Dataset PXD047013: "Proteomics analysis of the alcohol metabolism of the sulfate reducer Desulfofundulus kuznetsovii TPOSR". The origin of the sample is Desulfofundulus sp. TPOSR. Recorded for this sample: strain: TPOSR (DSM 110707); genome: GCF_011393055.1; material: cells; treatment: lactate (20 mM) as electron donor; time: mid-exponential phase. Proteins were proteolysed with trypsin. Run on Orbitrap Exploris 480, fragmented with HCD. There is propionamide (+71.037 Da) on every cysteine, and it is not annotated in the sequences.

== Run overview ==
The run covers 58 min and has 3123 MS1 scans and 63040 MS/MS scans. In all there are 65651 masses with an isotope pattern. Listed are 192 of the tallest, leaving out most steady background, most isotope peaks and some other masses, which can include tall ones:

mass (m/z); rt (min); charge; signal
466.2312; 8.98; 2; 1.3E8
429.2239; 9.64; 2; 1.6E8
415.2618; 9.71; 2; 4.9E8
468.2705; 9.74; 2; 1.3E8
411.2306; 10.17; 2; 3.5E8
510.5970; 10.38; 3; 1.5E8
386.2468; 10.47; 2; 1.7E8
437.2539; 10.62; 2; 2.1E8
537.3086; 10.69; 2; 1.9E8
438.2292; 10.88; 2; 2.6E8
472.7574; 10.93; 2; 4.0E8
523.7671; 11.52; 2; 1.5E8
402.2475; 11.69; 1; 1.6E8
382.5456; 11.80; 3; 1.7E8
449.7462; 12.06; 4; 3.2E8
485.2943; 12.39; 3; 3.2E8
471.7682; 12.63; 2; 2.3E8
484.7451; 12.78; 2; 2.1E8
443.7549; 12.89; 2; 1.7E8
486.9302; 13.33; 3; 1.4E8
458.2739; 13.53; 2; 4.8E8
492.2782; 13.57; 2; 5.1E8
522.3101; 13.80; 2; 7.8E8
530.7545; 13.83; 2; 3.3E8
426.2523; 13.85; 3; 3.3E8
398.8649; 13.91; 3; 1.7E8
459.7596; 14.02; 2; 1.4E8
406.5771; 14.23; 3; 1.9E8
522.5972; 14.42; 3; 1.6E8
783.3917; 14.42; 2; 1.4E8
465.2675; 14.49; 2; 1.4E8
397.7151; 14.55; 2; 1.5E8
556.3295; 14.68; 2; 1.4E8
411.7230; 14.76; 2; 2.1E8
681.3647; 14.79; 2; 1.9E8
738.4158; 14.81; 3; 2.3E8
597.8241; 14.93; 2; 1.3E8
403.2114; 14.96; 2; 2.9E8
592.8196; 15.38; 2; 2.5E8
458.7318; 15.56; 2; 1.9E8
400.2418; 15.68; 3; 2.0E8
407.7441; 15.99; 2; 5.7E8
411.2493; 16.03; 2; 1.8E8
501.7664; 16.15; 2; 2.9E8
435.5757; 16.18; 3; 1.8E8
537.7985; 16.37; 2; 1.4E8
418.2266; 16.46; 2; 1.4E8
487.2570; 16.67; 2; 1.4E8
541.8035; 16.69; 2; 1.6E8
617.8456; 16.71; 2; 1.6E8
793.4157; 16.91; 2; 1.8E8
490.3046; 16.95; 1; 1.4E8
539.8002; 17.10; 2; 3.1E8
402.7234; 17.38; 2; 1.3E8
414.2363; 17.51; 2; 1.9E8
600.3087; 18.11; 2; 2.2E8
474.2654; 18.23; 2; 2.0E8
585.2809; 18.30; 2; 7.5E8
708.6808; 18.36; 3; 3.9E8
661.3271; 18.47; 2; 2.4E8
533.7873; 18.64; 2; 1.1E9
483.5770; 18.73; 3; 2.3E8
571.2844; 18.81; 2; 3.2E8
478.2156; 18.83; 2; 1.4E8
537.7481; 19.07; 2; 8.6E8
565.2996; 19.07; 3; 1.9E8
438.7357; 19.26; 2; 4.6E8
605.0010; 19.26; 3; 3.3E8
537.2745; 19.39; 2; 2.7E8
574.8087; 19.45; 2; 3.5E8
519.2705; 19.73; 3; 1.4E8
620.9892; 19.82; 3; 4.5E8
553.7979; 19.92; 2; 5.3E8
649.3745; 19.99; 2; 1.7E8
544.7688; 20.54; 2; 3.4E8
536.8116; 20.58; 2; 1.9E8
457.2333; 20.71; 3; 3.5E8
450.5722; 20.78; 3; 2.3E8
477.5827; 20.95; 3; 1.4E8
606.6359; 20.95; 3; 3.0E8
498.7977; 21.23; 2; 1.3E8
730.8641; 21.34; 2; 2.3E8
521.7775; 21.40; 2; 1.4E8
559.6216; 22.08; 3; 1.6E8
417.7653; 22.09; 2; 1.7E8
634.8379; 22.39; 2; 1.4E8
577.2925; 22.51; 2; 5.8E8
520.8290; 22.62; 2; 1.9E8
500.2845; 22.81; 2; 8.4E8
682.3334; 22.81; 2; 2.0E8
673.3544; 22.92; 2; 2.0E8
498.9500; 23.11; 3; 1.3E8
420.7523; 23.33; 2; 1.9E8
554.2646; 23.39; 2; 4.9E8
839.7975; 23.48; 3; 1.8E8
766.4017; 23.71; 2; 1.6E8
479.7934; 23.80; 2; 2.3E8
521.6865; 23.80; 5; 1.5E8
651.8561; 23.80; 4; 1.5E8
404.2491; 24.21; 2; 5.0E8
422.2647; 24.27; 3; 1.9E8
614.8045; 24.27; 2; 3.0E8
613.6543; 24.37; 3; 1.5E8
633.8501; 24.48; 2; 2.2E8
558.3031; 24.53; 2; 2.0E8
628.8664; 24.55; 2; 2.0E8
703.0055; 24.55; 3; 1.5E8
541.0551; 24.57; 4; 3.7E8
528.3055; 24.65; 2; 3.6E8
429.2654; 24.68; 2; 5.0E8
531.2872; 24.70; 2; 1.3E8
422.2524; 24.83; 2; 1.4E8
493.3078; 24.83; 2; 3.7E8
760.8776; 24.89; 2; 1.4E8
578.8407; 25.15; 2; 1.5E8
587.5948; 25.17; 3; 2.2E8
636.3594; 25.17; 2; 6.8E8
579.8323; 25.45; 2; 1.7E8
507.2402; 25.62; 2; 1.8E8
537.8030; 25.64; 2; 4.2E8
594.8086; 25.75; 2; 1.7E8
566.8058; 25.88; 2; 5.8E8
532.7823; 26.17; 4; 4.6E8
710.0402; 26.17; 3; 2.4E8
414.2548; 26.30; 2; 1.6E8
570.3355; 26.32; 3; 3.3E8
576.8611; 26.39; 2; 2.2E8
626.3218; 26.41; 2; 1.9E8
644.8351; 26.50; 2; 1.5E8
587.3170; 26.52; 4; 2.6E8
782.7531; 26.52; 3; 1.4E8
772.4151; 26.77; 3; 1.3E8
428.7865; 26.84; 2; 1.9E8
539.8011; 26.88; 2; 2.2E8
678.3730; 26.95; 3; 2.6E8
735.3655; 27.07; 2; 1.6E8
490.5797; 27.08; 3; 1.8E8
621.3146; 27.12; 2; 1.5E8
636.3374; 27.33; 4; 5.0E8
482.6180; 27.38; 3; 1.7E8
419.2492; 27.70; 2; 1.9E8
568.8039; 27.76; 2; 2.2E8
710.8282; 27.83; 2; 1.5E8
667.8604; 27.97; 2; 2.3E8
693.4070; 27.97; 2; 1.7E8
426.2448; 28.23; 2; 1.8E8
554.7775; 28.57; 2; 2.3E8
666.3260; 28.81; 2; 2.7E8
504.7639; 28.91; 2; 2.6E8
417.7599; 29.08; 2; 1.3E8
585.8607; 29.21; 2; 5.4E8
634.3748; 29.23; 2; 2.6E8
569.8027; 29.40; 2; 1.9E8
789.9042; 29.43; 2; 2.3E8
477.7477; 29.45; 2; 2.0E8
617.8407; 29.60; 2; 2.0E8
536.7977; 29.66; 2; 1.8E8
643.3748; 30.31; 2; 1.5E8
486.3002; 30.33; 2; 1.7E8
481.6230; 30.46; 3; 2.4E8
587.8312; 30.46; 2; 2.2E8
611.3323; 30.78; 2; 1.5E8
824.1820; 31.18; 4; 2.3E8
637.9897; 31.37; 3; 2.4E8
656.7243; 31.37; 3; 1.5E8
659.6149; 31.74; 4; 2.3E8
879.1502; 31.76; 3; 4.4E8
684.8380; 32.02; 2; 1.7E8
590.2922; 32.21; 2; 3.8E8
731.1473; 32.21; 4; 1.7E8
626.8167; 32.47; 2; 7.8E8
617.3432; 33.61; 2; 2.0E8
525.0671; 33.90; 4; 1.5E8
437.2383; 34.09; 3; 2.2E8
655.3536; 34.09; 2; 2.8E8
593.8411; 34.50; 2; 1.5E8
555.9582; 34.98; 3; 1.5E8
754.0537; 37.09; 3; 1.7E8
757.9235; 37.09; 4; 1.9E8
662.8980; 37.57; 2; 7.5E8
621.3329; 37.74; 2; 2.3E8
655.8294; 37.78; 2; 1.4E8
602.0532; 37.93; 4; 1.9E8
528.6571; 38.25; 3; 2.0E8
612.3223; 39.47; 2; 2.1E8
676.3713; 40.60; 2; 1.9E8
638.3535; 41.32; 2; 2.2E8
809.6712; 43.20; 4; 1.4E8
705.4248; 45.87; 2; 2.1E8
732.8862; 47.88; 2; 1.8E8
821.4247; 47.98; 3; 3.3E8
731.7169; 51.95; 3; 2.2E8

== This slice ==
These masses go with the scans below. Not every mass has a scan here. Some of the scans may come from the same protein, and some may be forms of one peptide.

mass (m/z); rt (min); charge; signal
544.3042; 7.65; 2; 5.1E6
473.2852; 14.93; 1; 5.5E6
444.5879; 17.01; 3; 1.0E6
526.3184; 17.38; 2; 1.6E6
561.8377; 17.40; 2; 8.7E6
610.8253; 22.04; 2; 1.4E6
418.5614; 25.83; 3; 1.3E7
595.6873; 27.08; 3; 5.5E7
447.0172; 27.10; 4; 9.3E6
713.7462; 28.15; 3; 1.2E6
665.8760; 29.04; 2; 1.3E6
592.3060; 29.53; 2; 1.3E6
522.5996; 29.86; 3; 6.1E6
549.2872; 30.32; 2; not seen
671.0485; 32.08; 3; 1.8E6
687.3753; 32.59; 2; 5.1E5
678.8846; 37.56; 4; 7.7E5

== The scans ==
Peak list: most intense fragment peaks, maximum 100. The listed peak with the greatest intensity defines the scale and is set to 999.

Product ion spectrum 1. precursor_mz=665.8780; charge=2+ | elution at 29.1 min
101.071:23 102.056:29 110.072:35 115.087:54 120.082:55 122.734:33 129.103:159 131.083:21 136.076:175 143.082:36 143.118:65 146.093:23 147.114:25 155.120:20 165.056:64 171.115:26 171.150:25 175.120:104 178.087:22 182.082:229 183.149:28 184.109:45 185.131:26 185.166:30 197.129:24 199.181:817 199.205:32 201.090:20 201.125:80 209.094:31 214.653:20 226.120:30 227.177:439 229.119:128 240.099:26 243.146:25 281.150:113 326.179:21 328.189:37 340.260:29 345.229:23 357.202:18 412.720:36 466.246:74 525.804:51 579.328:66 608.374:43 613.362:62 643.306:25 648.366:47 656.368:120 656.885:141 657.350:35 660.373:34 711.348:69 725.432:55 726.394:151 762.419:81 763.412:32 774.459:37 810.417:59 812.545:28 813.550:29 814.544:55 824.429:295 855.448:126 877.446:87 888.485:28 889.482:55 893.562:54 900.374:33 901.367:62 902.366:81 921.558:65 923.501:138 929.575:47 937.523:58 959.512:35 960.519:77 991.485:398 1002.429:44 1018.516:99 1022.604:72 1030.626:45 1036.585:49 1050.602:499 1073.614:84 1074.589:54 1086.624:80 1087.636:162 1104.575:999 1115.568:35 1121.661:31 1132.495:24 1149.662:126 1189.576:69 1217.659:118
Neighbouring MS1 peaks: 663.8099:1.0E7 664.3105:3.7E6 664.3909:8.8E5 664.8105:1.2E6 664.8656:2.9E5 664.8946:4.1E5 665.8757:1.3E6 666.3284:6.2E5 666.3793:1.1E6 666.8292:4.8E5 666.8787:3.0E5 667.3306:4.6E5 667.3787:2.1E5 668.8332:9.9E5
Peak labels:
ion	m/z
y1	182.082
y2	281.150
y6	762.419
y7	877.446
y8	991.485
y9	1104.575
y10	1217.659
b2	227.177
b3	340.260
b6	725.432
b8	921.558
b9	1050.602
b9++	525.804
b10	1149.662
a2	199.181
a8	893.562
a9	1022.604
int(PV)	197.129
int(VE-CO)	201.125
int(VE)	229.119
int(VEV)	328.189
Imm-E	102.056
Imm-Y	136.076
ID: IIINDRPVEVY
Certainty: very strong
Also possible: none
Source protein: Small ribosomal subunit protein uS9 (rpsI, A0A1M6GB14, Desulfofundulus thermosubterraneus)

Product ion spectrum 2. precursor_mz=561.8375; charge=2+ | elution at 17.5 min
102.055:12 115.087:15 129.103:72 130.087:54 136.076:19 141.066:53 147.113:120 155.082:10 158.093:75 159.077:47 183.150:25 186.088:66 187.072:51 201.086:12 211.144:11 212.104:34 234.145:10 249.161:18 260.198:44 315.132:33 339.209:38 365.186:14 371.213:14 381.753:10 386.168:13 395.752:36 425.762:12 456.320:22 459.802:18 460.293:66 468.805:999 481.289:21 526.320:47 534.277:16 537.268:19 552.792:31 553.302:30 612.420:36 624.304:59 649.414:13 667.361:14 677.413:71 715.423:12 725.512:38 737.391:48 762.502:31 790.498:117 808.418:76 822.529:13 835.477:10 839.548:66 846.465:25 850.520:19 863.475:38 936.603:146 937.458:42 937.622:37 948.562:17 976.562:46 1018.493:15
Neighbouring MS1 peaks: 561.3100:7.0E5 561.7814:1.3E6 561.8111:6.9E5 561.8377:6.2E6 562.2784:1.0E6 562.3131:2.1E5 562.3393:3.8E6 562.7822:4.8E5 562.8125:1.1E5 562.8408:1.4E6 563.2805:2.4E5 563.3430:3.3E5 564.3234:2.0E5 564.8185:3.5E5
Peak labels:
ion	m/z
y1	147.113
y2	260.198
y4	456.320
y5	612.420
y6	725.512
y7	839.548
y8	936.603
y8++	468.805
y9++	526.320
b2	187.072
b6	667.361
b8	863.475
b9	976.562
y1-H2O	129.103
y1-NH3	130.087
y7-NH3	822.529
y8-NH3++	460.293
a2	159.077
a8	835.477
a9	948.562
int(PN)	212.104
int(PNLR)	481.289
int(PNLRPV)	677.413
ID: ADPNLRPVLK
Certainty: very strong
Also possible: none
Source protein: Small ribosomal subunit protein uS9 (rpsI, A0A1M6GB14, Desulfofundulus thermosubterraneus)

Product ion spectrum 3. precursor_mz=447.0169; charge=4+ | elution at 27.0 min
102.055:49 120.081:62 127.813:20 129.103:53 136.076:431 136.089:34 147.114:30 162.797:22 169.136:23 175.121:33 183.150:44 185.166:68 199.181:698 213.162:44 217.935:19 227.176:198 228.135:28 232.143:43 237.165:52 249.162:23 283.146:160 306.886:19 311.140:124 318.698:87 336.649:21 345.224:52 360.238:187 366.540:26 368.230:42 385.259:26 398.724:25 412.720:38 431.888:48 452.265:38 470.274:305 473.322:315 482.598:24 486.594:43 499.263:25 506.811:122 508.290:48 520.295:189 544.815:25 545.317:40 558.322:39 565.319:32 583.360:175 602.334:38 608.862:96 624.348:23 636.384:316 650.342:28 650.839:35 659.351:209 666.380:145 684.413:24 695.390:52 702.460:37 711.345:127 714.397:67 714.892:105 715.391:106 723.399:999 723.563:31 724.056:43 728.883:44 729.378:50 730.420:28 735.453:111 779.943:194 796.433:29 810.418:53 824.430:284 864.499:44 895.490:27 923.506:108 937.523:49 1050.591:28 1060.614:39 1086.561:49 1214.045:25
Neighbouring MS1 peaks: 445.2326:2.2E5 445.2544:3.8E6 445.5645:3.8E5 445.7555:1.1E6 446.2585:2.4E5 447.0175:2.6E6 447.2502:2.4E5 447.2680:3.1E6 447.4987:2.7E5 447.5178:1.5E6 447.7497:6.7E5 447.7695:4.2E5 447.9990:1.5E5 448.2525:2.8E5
Compared with scan 1, this peptide measures about 454.30 Da heavier. Shared peaks include scan 1's b2 and b9. Moved by the same mass: scan 1's y1 to 636.384 (y5 here), y2 to 735.453 (y6 here).
Peak labels:
ion	m/z
y1	147.114
y3	360.238
y4	473.322
y4++	237.165
y5	636.384
y5++	318.698
y6	735.453
y6++	368.230
y7	864.499
y9	1060.614
y10++	608.862
y11++	666.380
y12++	723.399
y12+++	482.598
y13++	779.943
y13+++	520.295
b2	227.176
b9	1050.591
y1-H2O	129.103
y12-H2O++	714.397
y12-NH3++	714.892
a2	199.181
int(IN)	228.135
int(INDR)	499.263
Imm-E	102.055
Imm-Y	136.076
y12-NH3++ M+1	715.391
ID: IIINDRPVEVYLGRK
Certainty: very strong
Also possible: none
Source protein: Small ribosomal subunit protein uS9 (rpsI, A0A1M6GB14, Desulfofundulus thermosubterraneus)

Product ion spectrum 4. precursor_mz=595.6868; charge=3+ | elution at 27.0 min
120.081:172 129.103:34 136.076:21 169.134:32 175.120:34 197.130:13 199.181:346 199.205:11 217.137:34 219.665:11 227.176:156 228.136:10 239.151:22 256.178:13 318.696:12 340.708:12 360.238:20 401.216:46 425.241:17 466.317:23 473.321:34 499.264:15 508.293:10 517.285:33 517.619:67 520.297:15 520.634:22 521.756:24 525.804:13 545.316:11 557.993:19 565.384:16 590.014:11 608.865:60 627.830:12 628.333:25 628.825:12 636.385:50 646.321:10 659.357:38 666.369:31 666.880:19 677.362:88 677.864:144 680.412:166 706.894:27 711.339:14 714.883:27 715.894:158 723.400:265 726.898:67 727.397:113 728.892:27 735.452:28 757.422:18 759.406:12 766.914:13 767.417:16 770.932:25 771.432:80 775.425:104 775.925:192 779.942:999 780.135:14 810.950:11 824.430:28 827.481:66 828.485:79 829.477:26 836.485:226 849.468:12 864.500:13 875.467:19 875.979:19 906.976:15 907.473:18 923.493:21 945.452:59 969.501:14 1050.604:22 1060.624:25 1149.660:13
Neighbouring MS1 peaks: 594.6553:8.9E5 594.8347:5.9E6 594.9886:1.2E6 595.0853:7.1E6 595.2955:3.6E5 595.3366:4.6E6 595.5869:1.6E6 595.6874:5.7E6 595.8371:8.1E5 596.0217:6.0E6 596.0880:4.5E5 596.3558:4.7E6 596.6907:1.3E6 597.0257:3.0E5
Same neutral mass as scan 3, in a different charge state and at about the same time. The peaks in common include scan 3's y6, y7, y9, y10++, y11++, y12++, y13++ and y13+++.
Peak labels:
ion	m/z
y3	360.238
y4	473.321
y5	636.385
y5++	318.696
y6	735.452
y7	864.500
y9	1060.624
y10++	608.865
y11++	666.369
y12++	723.400
y13++	779.942
y13+++	520.297
y14++	836.485
y14+++	557.993
b2	227.176
b9	1050.604
b9++	525.804
b10	1149.660
y1-H2O	129.103
y12-NH3++	714.883
y13-H2O++	770.932
y13-NH3++	771.432
y14-H2O++	827.481
b9-NH3++	517.285
a2	199.181
precursor-NH3+++	590.014
int(PV-CO)	169.134
int(PV)	197.130
int(IN)	228.136
int(PVEV)	425.241
int(INDR)	499.264
Imm-Y	136.076
y13+++ M+1	520.634
ID: IIINDRPVEVYLGRK
Certainty: very strong
Also possible: none
Source protein: Small ribosomal subunit protein uS9 (rpsI, A0A1M6GB14, Desulfofundulus thermosubterraneus)

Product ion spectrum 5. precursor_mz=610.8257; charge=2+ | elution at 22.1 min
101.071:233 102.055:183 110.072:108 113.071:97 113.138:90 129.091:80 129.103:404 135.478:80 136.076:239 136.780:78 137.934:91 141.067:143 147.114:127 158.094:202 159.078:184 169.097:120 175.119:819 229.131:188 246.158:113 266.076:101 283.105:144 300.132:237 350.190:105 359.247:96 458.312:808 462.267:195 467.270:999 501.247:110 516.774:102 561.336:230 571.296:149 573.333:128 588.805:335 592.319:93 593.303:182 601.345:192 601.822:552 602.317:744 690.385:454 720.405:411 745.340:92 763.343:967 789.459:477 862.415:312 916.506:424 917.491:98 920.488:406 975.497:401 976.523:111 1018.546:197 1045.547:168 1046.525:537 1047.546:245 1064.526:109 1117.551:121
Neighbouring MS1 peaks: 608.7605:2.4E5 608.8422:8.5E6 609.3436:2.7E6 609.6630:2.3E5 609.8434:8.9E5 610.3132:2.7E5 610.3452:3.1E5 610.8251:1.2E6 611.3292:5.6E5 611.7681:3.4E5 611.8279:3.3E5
Peak labels:
ion	m/z
y1	175.119
y2	246.158
y3	359.247
y4	458.312
y5	573.333
y6	720.405
y8++	467.270
b2	159.078
b5	501.247
b7	763.343
b8	862.415
b9	975.497
b10	1046.525
y1-NH3	158.094
y2-NH3	229.131
y8-NH3	916.506
y9-NH3	1045.547
b2-H2O	141.067
b7-H2O	745.340
a10	1018.546
precursor-H2O++	601.822
precursor-NH3++	602.317
Imm-E	102.055
ID: GTEGRFDVLAR
Certainty: very strong
Also possible: none
Source protein: Small ribosomal subunit protein uS9 (rpsI, A0A1M6GB14, Desulfofundulus thermosubterraneus)

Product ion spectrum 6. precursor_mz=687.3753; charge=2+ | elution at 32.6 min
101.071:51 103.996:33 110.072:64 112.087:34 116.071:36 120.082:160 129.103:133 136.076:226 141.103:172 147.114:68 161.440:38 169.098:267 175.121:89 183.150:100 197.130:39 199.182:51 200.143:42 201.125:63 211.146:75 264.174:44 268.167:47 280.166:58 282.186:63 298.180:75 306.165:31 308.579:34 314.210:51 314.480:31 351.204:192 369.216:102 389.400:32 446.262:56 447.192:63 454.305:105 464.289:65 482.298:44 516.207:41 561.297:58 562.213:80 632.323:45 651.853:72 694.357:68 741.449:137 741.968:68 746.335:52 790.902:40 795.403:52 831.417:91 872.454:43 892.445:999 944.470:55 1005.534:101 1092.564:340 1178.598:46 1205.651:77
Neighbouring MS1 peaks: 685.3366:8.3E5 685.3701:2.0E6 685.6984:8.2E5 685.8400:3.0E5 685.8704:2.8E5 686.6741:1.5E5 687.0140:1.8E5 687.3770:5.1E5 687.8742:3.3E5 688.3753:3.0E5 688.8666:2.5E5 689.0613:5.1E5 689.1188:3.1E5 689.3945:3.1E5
Peak labels:
ion	m/z
y1	147.114
y4	446.262
y5	561.297
y6	632.323
y7	795.403
y8	892.445
y9	1005.534
y10	1092.564
y11	1205.651
y12++	651.853
b2	169.098
b3	282.186
b4	369.216
b5	482.298
y1-H2O	129.103
y2-NH3	201.125
y3-NH3	314.210
b3-H2O	264.174
b4-H2O	351.204
b5-H2O	464.289
a2	141.103
a5	454.305
int(PI-CO)	183.150
int(PI)	211.146
int(PIS-H2O)	280.166
int(PIS)	298.180
int(PYAD)	447.192
Imm-Y	136.076
ID: APISLPYADDLAK
Certainty: very strong
Also possible: none
Source protein: Mandelate racemase/muconate lactonizing enzyme family protein (GFC01_00335, A0A6N7ILC9, Desulfofundulus thermobenzoicus)

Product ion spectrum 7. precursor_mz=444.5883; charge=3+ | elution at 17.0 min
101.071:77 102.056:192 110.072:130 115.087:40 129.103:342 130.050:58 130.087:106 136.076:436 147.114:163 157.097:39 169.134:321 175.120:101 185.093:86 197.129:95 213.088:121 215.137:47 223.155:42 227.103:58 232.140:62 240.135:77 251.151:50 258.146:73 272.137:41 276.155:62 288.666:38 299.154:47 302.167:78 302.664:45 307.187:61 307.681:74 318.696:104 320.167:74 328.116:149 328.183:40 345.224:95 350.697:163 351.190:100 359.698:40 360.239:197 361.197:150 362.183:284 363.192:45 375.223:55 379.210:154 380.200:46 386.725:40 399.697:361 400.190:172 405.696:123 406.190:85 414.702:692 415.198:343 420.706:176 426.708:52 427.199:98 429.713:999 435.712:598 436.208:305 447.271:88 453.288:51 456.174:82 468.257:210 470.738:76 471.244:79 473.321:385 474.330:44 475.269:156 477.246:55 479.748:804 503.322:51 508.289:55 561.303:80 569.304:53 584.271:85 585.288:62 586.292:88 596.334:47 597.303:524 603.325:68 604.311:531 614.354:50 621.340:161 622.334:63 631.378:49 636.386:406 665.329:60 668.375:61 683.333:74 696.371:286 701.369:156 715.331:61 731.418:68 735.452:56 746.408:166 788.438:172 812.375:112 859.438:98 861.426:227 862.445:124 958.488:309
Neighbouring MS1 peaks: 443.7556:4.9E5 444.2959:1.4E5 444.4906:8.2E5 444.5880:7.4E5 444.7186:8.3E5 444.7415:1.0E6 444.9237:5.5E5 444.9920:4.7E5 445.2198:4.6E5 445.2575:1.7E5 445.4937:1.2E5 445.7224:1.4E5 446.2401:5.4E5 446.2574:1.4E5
Against scan 3, the neutral mass is about 453.30 Da lighter. The peaks in common include scan 3's y1, y3, y4, y5, y5++ and y6. Shifted by that mass: scan 3's b9 to 597.303 (b5 here).
Peak labels:
ion	m/z
y1	147.114
y3	360.239
y4	473.321
y5	636.386
y5++	318.696
y6	735.452
b2	272.137
b4	468.257
b5	597.303
b5++	299.154
b6	696.371
b7	859.438
y1-H2O	129.103
y1-NH3	130.087
a5	569.304
a6	668.375
Imm-E	102.056
Imm-Y	136.076
ID: DRPVEVYLGRK
Certainty: very strong
Also possible: none
Source protein: Small ribosomal subunit protein uS9 (rpsI, A0A1M6GB14, Desulfofundulus thermosubterraneus)

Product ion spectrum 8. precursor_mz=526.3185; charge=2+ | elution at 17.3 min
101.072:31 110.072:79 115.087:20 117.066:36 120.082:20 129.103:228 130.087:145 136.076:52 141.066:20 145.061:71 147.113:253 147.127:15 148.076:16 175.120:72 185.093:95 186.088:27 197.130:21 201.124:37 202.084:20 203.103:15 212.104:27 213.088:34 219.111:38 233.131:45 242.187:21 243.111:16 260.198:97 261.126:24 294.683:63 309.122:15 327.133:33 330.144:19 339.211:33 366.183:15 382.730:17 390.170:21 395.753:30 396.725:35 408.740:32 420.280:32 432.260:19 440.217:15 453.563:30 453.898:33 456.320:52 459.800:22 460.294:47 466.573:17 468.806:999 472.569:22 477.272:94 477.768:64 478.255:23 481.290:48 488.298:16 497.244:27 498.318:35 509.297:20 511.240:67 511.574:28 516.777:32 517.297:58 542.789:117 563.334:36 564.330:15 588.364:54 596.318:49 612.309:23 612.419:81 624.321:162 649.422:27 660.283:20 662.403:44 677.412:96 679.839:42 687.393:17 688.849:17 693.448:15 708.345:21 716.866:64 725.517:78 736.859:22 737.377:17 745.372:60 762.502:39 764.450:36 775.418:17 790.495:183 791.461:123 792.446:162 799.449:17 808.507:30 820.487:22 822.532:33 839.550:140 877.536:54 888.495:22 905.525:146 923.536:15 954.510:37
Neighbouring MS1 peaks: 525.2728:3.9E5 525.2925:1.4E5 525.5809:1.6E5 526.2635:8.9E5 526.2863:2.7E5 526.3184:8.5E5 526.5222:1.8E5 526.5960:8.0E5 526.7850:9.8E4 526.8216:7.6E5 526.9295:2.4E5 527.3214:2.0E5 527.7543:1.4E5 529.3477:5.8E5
Relative to scan 2, this peptide measures about 71.04 Da lighter. The two peak together, so the shorter may have broken off the longer in the ion source. The peaks in common include that scan's y1, y2, y4, y5, y7 and y8++. Shifted by that mass: that scan's b6 to 596.318 (b5 here), b8 to 792.446 (b7 here), b9 to 905.525 (b8 here).
Peak labels:
ion	m/z
y1	147.113
y2	260.198
y4	456.320
y5	612.419
y7	839.550
y7++	420.280
y8++	468.806
b2	213.088
b3	327.133
b4	440.217
b5	596.318
b7	792.446
b7++	396.725
b8	905.525
y1-H2O	129.103
y1-NH3	130.087
y2-H2O	242.187
y7-NH3	822.532
y8-NH3++	460.294
b3-H2O	309.122
b7-NH3	775.418
b8-NH3	888.495
a2	185.093
a7	764.450
a8	877.536
int(PV)	197.130
int(PN)	212.104
int(PNLR)	481.290
int(PNLRPV)	677.412
ID: DPNLRPVLK
Certainty: very strong
Also possible: none
Source protein: Small ribosomal subunit protein uS9 (rpsI, A0A1M6GB14, Desulfofundulus thermosubterraneus)

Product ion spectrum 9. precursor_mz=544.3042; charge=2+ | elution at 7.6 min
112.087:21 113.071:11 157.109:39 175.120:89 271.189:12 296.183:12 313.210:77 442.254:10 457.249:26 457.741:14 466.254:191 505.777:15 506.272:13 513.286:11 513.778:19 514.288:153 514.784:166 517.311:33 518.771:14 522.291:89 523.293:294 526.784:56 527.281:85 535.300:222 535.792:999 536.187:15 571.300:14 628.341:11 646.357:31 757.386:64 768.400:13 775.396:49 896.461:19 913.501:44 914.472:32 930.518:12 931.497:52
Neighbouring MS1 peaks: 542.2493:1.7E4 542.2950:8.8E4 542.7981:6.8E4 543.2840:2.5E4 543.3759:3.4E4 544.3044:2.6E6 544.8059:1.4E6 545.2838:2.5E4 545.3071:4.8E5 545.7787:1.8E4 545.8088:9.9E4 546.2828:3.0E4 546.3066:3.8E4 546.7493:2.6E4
Peak labels:
ion	m/z
y1	175.120
y4	517.311
y5	646.357
y6	775.396
y7	931.497
y7++	466.254
b2	313.210
b3	442.254
b4	571.300
b7++	457.249
y1-H2O	157.109
y5-H2O	628.341
y6-H2O	757.386
y7-NH3	914.472
y7-NH3++	457.741
b2-NH3	296.183
b6-NH3	768.400
b7-NH3	896.461
precursor-H2O++	535.300
precursor-NH3++	535.792
Imm-R-NH3	112.087
ID: RREETLQR
Certainty: very strong
Also possible: none
Source protein: RNA-binding protein KhpB (khpB, A0A1M6D2K9, Desulfofundulus thermosubterraneus)

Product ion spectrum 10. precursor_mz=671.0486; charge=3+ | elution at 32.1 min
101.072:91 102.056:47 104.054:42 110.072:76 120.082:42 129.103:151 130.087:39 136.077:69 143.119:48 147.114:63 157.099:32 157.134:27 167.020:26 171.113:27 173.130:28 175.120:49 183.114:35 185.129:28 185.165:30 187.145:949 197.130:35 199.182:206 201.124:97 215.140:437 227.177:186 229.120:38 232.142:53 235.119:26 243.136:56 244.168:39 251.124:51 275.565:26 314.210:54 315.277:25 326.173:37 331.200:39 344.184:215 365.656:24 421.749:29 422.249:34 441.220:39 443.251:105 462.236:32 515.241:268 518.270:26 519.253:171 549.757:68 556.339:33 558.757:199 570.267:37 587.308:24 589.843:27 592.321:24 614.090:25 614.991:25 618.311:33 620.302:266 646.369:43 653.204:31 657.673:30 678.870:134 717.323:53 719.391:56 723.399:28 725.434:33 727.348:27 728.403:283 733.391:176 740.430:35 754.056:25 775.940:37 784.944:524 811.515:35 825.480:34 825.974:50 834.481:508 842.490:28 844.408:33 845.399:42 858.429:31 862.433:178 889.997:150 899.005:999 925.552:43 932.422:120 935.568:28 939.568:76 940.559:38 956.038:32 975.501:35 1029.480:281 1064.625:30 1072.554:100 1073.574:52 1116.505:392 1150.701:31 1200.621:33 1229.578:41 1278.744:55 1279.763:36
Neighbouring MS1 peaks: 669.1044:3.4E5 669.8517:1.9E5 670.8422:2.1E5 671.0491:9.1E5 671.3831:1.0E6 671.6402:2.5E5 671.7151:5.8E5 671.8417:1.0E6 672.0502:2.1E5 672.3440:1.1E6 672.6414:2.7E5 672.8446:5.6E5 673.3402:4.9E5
Peak labels:
ion	m/z
y1	175.120
y2	232.142
y4	462.236
y5	519.253
y6	620.302
y7	733.391
y8	862.433
y9	975.501
y10	1072.554
y11	1200.621
y12++	678.870
y13++	728.403
y14++	784.944
y15++	834.481
y16++	899.005
b2	215.140
b3	344.184
b4	443.251
b5	556.339
b7	811.515
b8	939.568
b11	1278.744
b15++	825.974
y5-H2O++	251.124
y8-H2O	844.408
y8-NH3	845.399
y13-H2O++	719.391
y14-H2O++	775.940
y15-H2O++	825.480
y16-H2O++	889.997
b2-H2O	197.130
b3-H2O	326.173
a2	187.145
int(EV-CO)	201.124
int(EV)	229.120
int(LE)	243.136
Imm-Q	101.072
Imm-E	102.056
ID: TLEVLVRQPLELTGTEGR
Certainty: very strong
Also possible: none
Source protein: Small ribosomal subunit protein uS9 (rpsI, A0A1M6GB14, Desulfofundulus thermosubterraneus)

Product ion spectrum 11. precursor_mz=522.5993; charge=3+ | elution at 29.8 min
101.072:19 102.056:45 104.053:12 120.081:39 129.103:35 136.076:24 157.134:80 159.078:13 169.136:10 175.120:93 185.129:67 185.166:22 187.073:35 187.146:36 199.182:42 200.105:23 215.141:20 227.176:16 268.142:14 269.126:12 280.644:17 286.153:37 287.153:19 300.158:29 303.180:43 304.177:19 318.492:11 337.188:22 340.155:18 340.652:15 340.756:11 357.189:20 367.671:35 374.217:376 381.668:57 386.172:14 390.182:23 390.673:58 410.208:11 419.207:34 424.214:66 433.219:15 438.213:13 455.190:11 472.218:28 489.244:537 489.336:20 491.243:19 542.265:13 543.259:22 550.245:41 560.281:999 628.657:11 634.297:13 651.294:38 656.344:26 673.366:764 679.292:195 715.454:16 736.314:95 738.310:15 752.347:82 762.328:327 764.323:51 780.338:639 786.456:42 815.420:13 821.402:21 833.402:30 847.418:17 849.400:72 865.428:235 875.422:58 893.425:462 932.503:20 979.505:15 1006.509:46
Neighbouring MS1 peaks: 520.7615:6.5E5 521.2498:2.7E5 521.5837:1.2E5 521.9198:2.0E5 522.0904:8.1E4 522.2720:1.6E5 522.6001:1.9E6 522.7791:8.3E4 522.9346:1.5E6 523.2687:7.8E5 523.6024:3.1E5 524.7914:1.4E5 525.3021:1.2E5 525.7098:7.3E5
Peak labels:
ion	m/z
y1	175.120
y2	303.180
y3	374.217
y4	489.244
y5	560.281
y5++	280.644
y6	673.366
y6++	337.188
y7	786.456
b2	304.177
b3	419.207
b4	550.245
b5	679.292
b6	780.338
b6++	390.673
b7	893.425
b8	1006.509
y2-NH3	286.153
y3-NH3	357.189
y4-NH3	472.218
y5-H2O	542.265
y5-NH3	543.259
y6-NH3	656.344
b2-NH3	287.153
b6-H2O	762.328
b6-H2O++	381.668
b7-H2O	875.422
b7-H2O++	438.213
a5	651.294
a6	752.347
a7	865.428
int(LA-CO)	157.134
int(AD-CO)	159.078
int(LA)	185.129
int(AD)	187.073
int(TI-CO)	187.146
int(IL-CO)	199.182
int(AQ)	200.105
int(TI)	215.141
int(IL)	227.176
int(LAD)	300.158
int(ADAQ)	386.172
Imm-Q	101.072
Imm-E	102.056
Imm-M	104.053
Imm-F	120.081
ID: FRDMETILADAQR
Certainty: very strong
Also possible: none
Source protein: Mandelate racemase/muconate lactonizing enzyme family protein (GFC01_00335, A0A6N7ILC9, Desulfofundulus thermobenzoicus)

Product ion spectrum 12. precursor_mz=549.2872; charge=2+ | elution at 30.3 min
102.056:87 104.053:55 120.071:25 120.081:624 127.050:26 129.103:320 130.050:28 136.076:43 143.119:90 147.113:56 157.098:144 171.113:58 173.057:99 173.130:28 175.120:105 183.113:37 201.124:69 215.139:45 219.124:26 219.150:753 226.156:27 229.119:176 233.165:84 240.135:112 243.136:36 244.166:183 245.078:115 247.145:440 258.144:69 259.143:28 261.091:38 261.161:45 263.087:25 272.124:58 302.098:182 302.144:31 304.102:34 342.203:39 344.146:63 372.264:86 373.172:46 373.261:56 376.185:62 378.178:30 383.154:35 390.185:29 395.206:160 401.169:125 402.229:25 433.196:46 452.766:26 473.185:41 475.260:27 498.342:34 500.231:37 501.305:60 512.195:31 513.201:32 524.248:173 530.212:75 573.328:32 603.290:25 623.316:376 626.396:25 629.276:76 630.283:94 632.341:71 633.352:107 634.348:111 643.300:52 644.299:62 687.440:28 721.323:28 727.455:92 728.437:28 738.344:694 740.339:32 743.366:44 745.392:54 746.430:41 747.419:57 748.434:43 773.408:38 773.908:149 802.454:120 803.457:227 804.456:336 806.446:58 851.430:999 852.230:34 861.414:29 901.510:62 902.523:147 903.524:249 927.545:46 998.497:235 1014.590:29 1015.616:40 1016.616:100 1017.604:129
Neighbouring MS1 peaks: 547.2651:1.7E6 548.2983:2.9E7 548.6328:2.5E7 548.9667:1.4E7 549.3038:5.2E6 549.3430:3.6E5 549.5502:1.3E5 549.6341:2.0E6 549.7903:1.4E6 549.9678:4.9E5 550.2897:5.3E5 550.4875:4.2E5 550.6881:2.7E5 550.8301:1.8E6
Peak labels:
ion	m/z
y1	175.120
y3	395.206
y4	524.248
y5	623.316
y6	738.344
y7	851.430
y8	998.497
b2	247.145
b4	475.260
y3-NH3	378.178
y6-NH3	721.323
a2	219.150
int(LD-CO)	201.124
int(LD)	229.119
int(FL-CO)	233.165
int(FL)	261.161
int(DVE)	344.146
int(FLD)	376.185
int(DVEG)	401.169
Imm-E	102.056
Imm-F	120.081
Imm-Y	136.076
ID: VFLDVEGYR
Certainty: very strong
Also possible: none
Source protein: RNA-binding protein KhpB (khpB, A0A1M6D2K9, Desulfofundulus thermosubterraneus)

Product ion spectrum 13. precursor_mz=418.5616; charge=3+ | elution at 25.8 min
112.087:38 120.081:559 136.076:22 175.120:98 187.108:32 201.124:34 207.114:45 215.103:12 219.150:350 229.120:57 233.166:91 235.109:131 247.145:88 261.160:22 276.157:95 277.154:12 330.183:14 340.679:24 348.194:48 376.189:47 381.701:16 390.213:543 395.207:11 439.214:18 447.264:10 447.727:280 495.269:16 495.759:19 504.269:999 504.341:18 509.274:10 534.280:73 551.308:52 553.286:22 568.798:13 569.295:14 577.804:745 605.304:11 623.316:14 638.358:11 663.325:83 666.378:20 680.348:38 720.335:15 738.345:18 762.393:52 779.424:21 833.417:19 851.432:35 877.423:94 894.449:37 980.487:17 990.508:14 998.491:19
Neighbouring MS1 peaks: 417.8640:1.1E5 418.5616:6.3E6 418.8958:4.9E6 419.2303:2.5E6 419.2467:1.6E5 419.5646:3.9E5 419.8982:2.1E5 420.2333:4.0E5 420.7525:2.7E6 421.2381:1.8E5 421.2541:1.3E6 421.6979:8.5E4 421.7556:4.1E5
Compared with scan 12, the neutral mass is about 156.10 Da heavier. Shared peaks include that scan's b2 and y1. Moved by the same mass: that scan's y3 to 551.308 (y4 here), y4 to 680.348 (y5 here), y5 to 779.424 (y6 here), y6 to 894.449 (y7 here).
Peak labels:
ion	m/z
y1	175.120
y4	551.308
y4++	276.157
y5	680.348
y5++	340.679
y6	779.424
y6++	390.213
y7	894.449
y7++	447.727
y8++	504.269
y9++	577.804
b2	247.145
y4-NH3	534.280
y5-NH3	663.325
y6-NH3	762.393
y6-NH3++	381.701
y7-NH3	877.423
y7-NH3++	439.214
y8-NH3	990.508
y8-H2O++	495.269
y8-NH3++	495.759
y9-H2O++	568.798
y9-NH3++	569.295
a2	219.150
int(DV-CO)	187.108
int(LD-CO)	201.124
int(DV)	215.103
int(LD)	229.120
int(FL-CO)	233.166
int(FL)	261.160
int(FLD)	376.189
Imm-R-NH3	112.087
Imm-F	120.081
Imm-Y	136.076
ID: VFLDVEGYRR
Certainty: very strong
Also possible: none
Source protein: RNA-binding protein KhpB (khpB, A0A1M6D2K9, Desulfofundulus thermosubterraneus)

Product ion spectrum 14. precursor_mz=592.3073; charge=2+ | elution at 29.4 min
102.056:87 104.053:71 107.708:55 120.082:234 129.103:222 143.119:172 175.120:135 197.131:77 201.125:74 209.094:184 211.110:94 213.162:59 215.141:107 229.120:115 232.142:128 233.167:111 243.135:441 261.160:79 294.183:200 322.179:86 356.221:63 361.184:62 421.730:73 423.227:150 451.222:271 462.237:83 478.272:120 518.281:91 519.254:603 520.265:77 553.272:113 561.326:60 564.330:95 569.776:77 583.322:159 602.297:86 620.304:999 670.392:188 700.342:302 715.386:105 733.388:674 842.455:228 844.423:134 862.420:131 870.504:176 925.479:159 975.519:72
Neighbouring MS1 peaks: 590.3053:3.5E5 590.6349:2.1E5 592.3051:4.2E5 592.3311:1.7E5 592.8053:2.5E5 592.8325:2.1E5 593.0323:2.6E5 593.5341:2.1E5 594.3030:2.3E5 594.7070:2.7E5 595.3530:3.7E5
Against scan 10, this peptide measures about 827.52 Da lighter. Recurring here: scan 10's y1, y2, y4, y5, y6, y7 and y9. Moved by the same mass: scan 10's b11 to 451.222 (b4 here).
Peak labels:
ion	m/z
y1	175.120
y2	232.142
y3	361.184
y4	462.237
y5	519.254
y6	620.304
y7	733.388
y9	975.519
b2	209.094
b3	322.179
b4	451.222
y6-H2O	602.297
y7-H2O	715.386
y8-H2O	844.423
a3	294.183
a4	423.227
int(LT-H2O)	197.131
int(LT)	215.141
int(LE)	243.135
int(LEL)	356.221
Imm-E	102.056
ID: (pyro)-QPLELTGTEGR
Certainty: very strong
Also possible: none
Source protein: Small ribosomal subunit protein uS9 (rpsI, A0A1M6GB14, Desulfofundulus thermosubterraneus)

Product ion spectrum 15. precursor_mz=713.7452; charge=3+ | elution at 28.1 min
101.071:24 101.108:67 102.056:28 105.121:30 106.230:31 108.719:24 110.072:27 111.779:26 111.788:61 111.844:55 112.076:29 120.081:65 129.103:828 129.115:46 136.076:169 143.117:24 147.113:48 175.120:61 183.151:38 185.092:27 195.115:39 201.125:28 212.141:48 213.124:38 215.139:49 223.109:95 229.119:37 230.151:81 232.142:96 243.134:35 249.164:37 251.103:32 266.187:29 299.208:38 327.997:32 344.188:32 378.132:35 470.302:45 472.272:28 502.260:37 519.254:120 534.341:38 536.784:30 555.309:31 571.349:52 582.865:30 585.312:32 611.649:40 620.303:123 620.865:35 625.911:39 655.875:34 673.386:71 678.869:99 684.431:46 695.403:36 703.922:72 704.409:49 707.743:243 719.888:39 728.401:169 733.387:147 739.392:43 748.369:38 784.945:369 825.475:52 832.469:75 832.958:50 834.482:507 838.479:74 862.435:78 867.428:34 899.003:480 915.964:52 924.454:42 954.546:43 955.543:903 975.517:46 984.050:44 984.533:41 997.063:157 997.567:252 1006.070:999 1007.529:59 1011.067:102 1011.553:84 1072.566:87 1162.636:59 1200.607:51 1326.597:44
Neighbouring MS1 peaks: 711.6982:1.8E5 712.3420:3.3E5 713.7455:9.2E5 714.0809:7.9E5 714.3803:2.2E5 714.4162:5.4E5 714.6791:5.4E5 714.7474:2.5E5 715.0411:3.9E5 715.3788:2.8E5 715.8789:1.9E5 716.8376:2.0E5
Relative to scan 10, the neutral mass is about 128.09 Da heavier. The peaks in common include scan 10's y8, y9, y10, y12++, y13++, y14++, y15++ and y16++. Moved by the same mass: scan 10's b3 to 472.272 (b4 here), b4 to 571.349 (b5 here), b5 to 684.431 (b6 here).
Peak labels:
ion	m/z
y1	175.120
y2	232.142
y5	519.254
y6	620.303
y7	733.387
y8	862.435
y9	975.517
y10	1072.566
y10++	536.784
y12++	678.869
y13++	728.401
y14++	784.945
y15++	834.482
y16++	899.003
y17++	955.543
y18++	1006.070
b2	230.151
b4	472.272
b5	571.349
b6	684.431
b8++	470.302
b9++	534.341
b10++	582.865
b12++	703.922
b17++	954.546
y4-NH3++	223.109
y13-NH3++	719.888
y15-H2O++	825.475
y18-H2O++	997.063
y18-NH3++	997.567
b2-H2O	212.141
b2-NH3	213.124
b12-NH3++	695.403
a1	101.108
precursor-H2O+++	707.743
int(EV-CO)	201.125
int(TL)	215.139
int(EV)	229.119
int(LE)	243.134
Imm-Q	101.071
Imm-E	102.056
Imm-R	129.115
ID: KTLEVLVRQPLELTGTEGR
Certainty: very strong
Also possible: none
Source protein: Small ribosomal subunit protein uS9 (rpsI, A0A1M6GB14, Desulfofundulus thermosubterraneus)

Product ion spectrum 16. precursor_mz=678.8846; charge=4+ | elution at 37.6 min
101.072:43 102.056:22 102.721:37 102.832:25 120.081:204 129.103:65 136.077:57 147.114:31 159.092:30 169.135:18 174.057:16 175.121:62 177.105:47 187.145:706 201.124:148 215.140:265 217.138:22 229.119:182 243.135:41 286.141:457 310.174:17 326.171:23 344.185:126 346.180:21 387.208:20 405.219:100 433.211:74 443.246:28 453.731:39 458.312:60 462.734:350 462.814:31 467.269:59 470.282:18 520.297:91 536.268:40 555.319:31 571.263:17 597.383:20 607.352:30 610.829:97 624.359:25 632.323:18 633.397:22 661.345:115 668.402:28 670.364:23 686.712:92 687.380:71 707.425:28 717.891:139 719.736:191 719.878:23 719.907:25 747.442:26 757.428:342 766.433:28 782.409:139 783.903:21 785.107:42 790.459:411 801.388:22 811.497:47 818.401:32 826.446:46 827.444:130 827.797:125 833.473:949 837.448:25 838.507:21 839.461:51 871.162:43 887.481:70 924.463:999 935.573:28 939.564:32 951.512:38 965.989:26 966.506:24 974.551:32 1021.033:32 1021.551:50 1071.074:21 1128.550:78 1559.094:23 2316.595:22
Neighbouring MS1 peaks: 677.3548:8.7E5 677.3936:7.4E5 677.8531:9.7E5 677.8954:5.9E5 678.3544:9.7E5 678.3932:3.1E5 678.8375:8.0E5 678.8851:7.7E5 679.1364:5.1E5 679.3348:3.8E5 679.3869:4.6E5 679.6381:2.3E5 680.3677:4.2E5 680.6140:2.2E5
Against scan 10, the neutral mass is about 701.39 Da heavier. The peaks in common include that scan's b2, b3, b4, b7, b8 and y1.
Peak labels:
ion	m/z
y1	175.121
y4	458.312
y8++	467.269
y11++	610.829
y12++	661.345
y13++	717.891
y14++	782.409
y16++	887.481
y17++	951.512
y18+++	686.712
y19+++	719.736
y20+++	757.428
y21+++	790.459
y22+++	833.473
y23+++	871.162
b2	215.140
b3	344.185
b4	443.246
b7	811.497
b8	939.564
b8++	470.282
y5-H2O	555.319
y18-NH3++	1021.033
b3-H2O	326.171
b14-H2O++	766.433
a2	187.145
int(LE)	243.135
Imm-Q	101.072
Imm-E	102.056
Imm-F	120.081
ID: TLEVLVRQPLELTGTEGRFDVLAR
Certainty: very strong
Also possible: none
Source protein: Small ribosomal subunit protein uS9 (rpsI, A0A1M6GB14, Desulfofundulus thermosubterraneus)
Likely co-fragmented peptide: DLGFPGSYPFTR (2+, m/z 678.84): b2 229.119, b3 286.141, b4 433.211, y8 924.463, y10 1128.550

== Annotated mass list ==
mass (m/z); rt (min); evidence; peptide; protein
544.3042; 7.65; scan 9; RREETLQR; khpB
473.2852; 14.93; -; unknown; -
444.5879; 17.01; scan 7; DRPVEVYLGRK; rpsI
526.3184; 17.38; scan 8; DPNLRPVLK; rpsI
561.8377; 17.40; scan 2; ADPNLRPVLK; rpsI
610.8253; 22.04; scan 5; GTEGRFDVLAR; rpsI
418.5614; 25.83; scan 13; VFLDVEGYRR; khpB
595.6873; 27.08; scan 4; IIINDRPVEVYLGRK; rpsI
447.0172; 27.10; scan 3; IIINDRPVEVYLGRK; rpsI
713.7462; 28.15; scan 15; KTLEVLVRQPLELTGTEGR; rpsI
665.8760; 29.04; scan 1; IIINDRPVEVY; rpsI
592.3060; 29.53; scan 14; (pyro)-QPLELTGTEGR; rpsI
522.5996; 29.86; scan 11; FRDMETILADAQR; Mandelate racemase/muconate lactonizing enzyme family protein (A0A6N7ILC9)
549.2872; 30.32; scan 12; VFLDVEGYR; khpB
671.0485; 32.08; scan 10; TLEVLVRQPLELTGTEGR; rpsI
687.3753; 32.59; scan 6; APISLPYADDLAK; Mandelate racemase/muconate lactonizing enzyme family protein (A0A6N7ILC9)
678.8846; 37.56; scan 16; TLEVLVRQPLELTGTEGRFDVLAR; rpsI

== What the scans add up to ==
- Scans 1, 2, 3, 4, 5, 7, 8, 10, 14, 15 and 16: 10 peptides of Small ribosomal subunit protein uS9 (rpsI, A0A1M6GB14, Desulfofundulus thermosubterraneus). These scans cover residues 28-66 and 90-99 of its 130 residues.
- Scans 6 and 11: 2 peptides of Mandelate racemase/muconate lactonizing enzyme family protein (GFC01_00335, A0A6N7ILC9, Desulfofundulus thermobenzoicus). These scans cover residues 21-33 and 151-163 of its 388 residues.
- Scans 9, 12 and 13: 3 peptides of RNA-binding protein KhpB (khpB, A0A1M6D2K9, Desulfofundulus thermosubterraneus). These scans cover residues 131-148 of its 206 residues.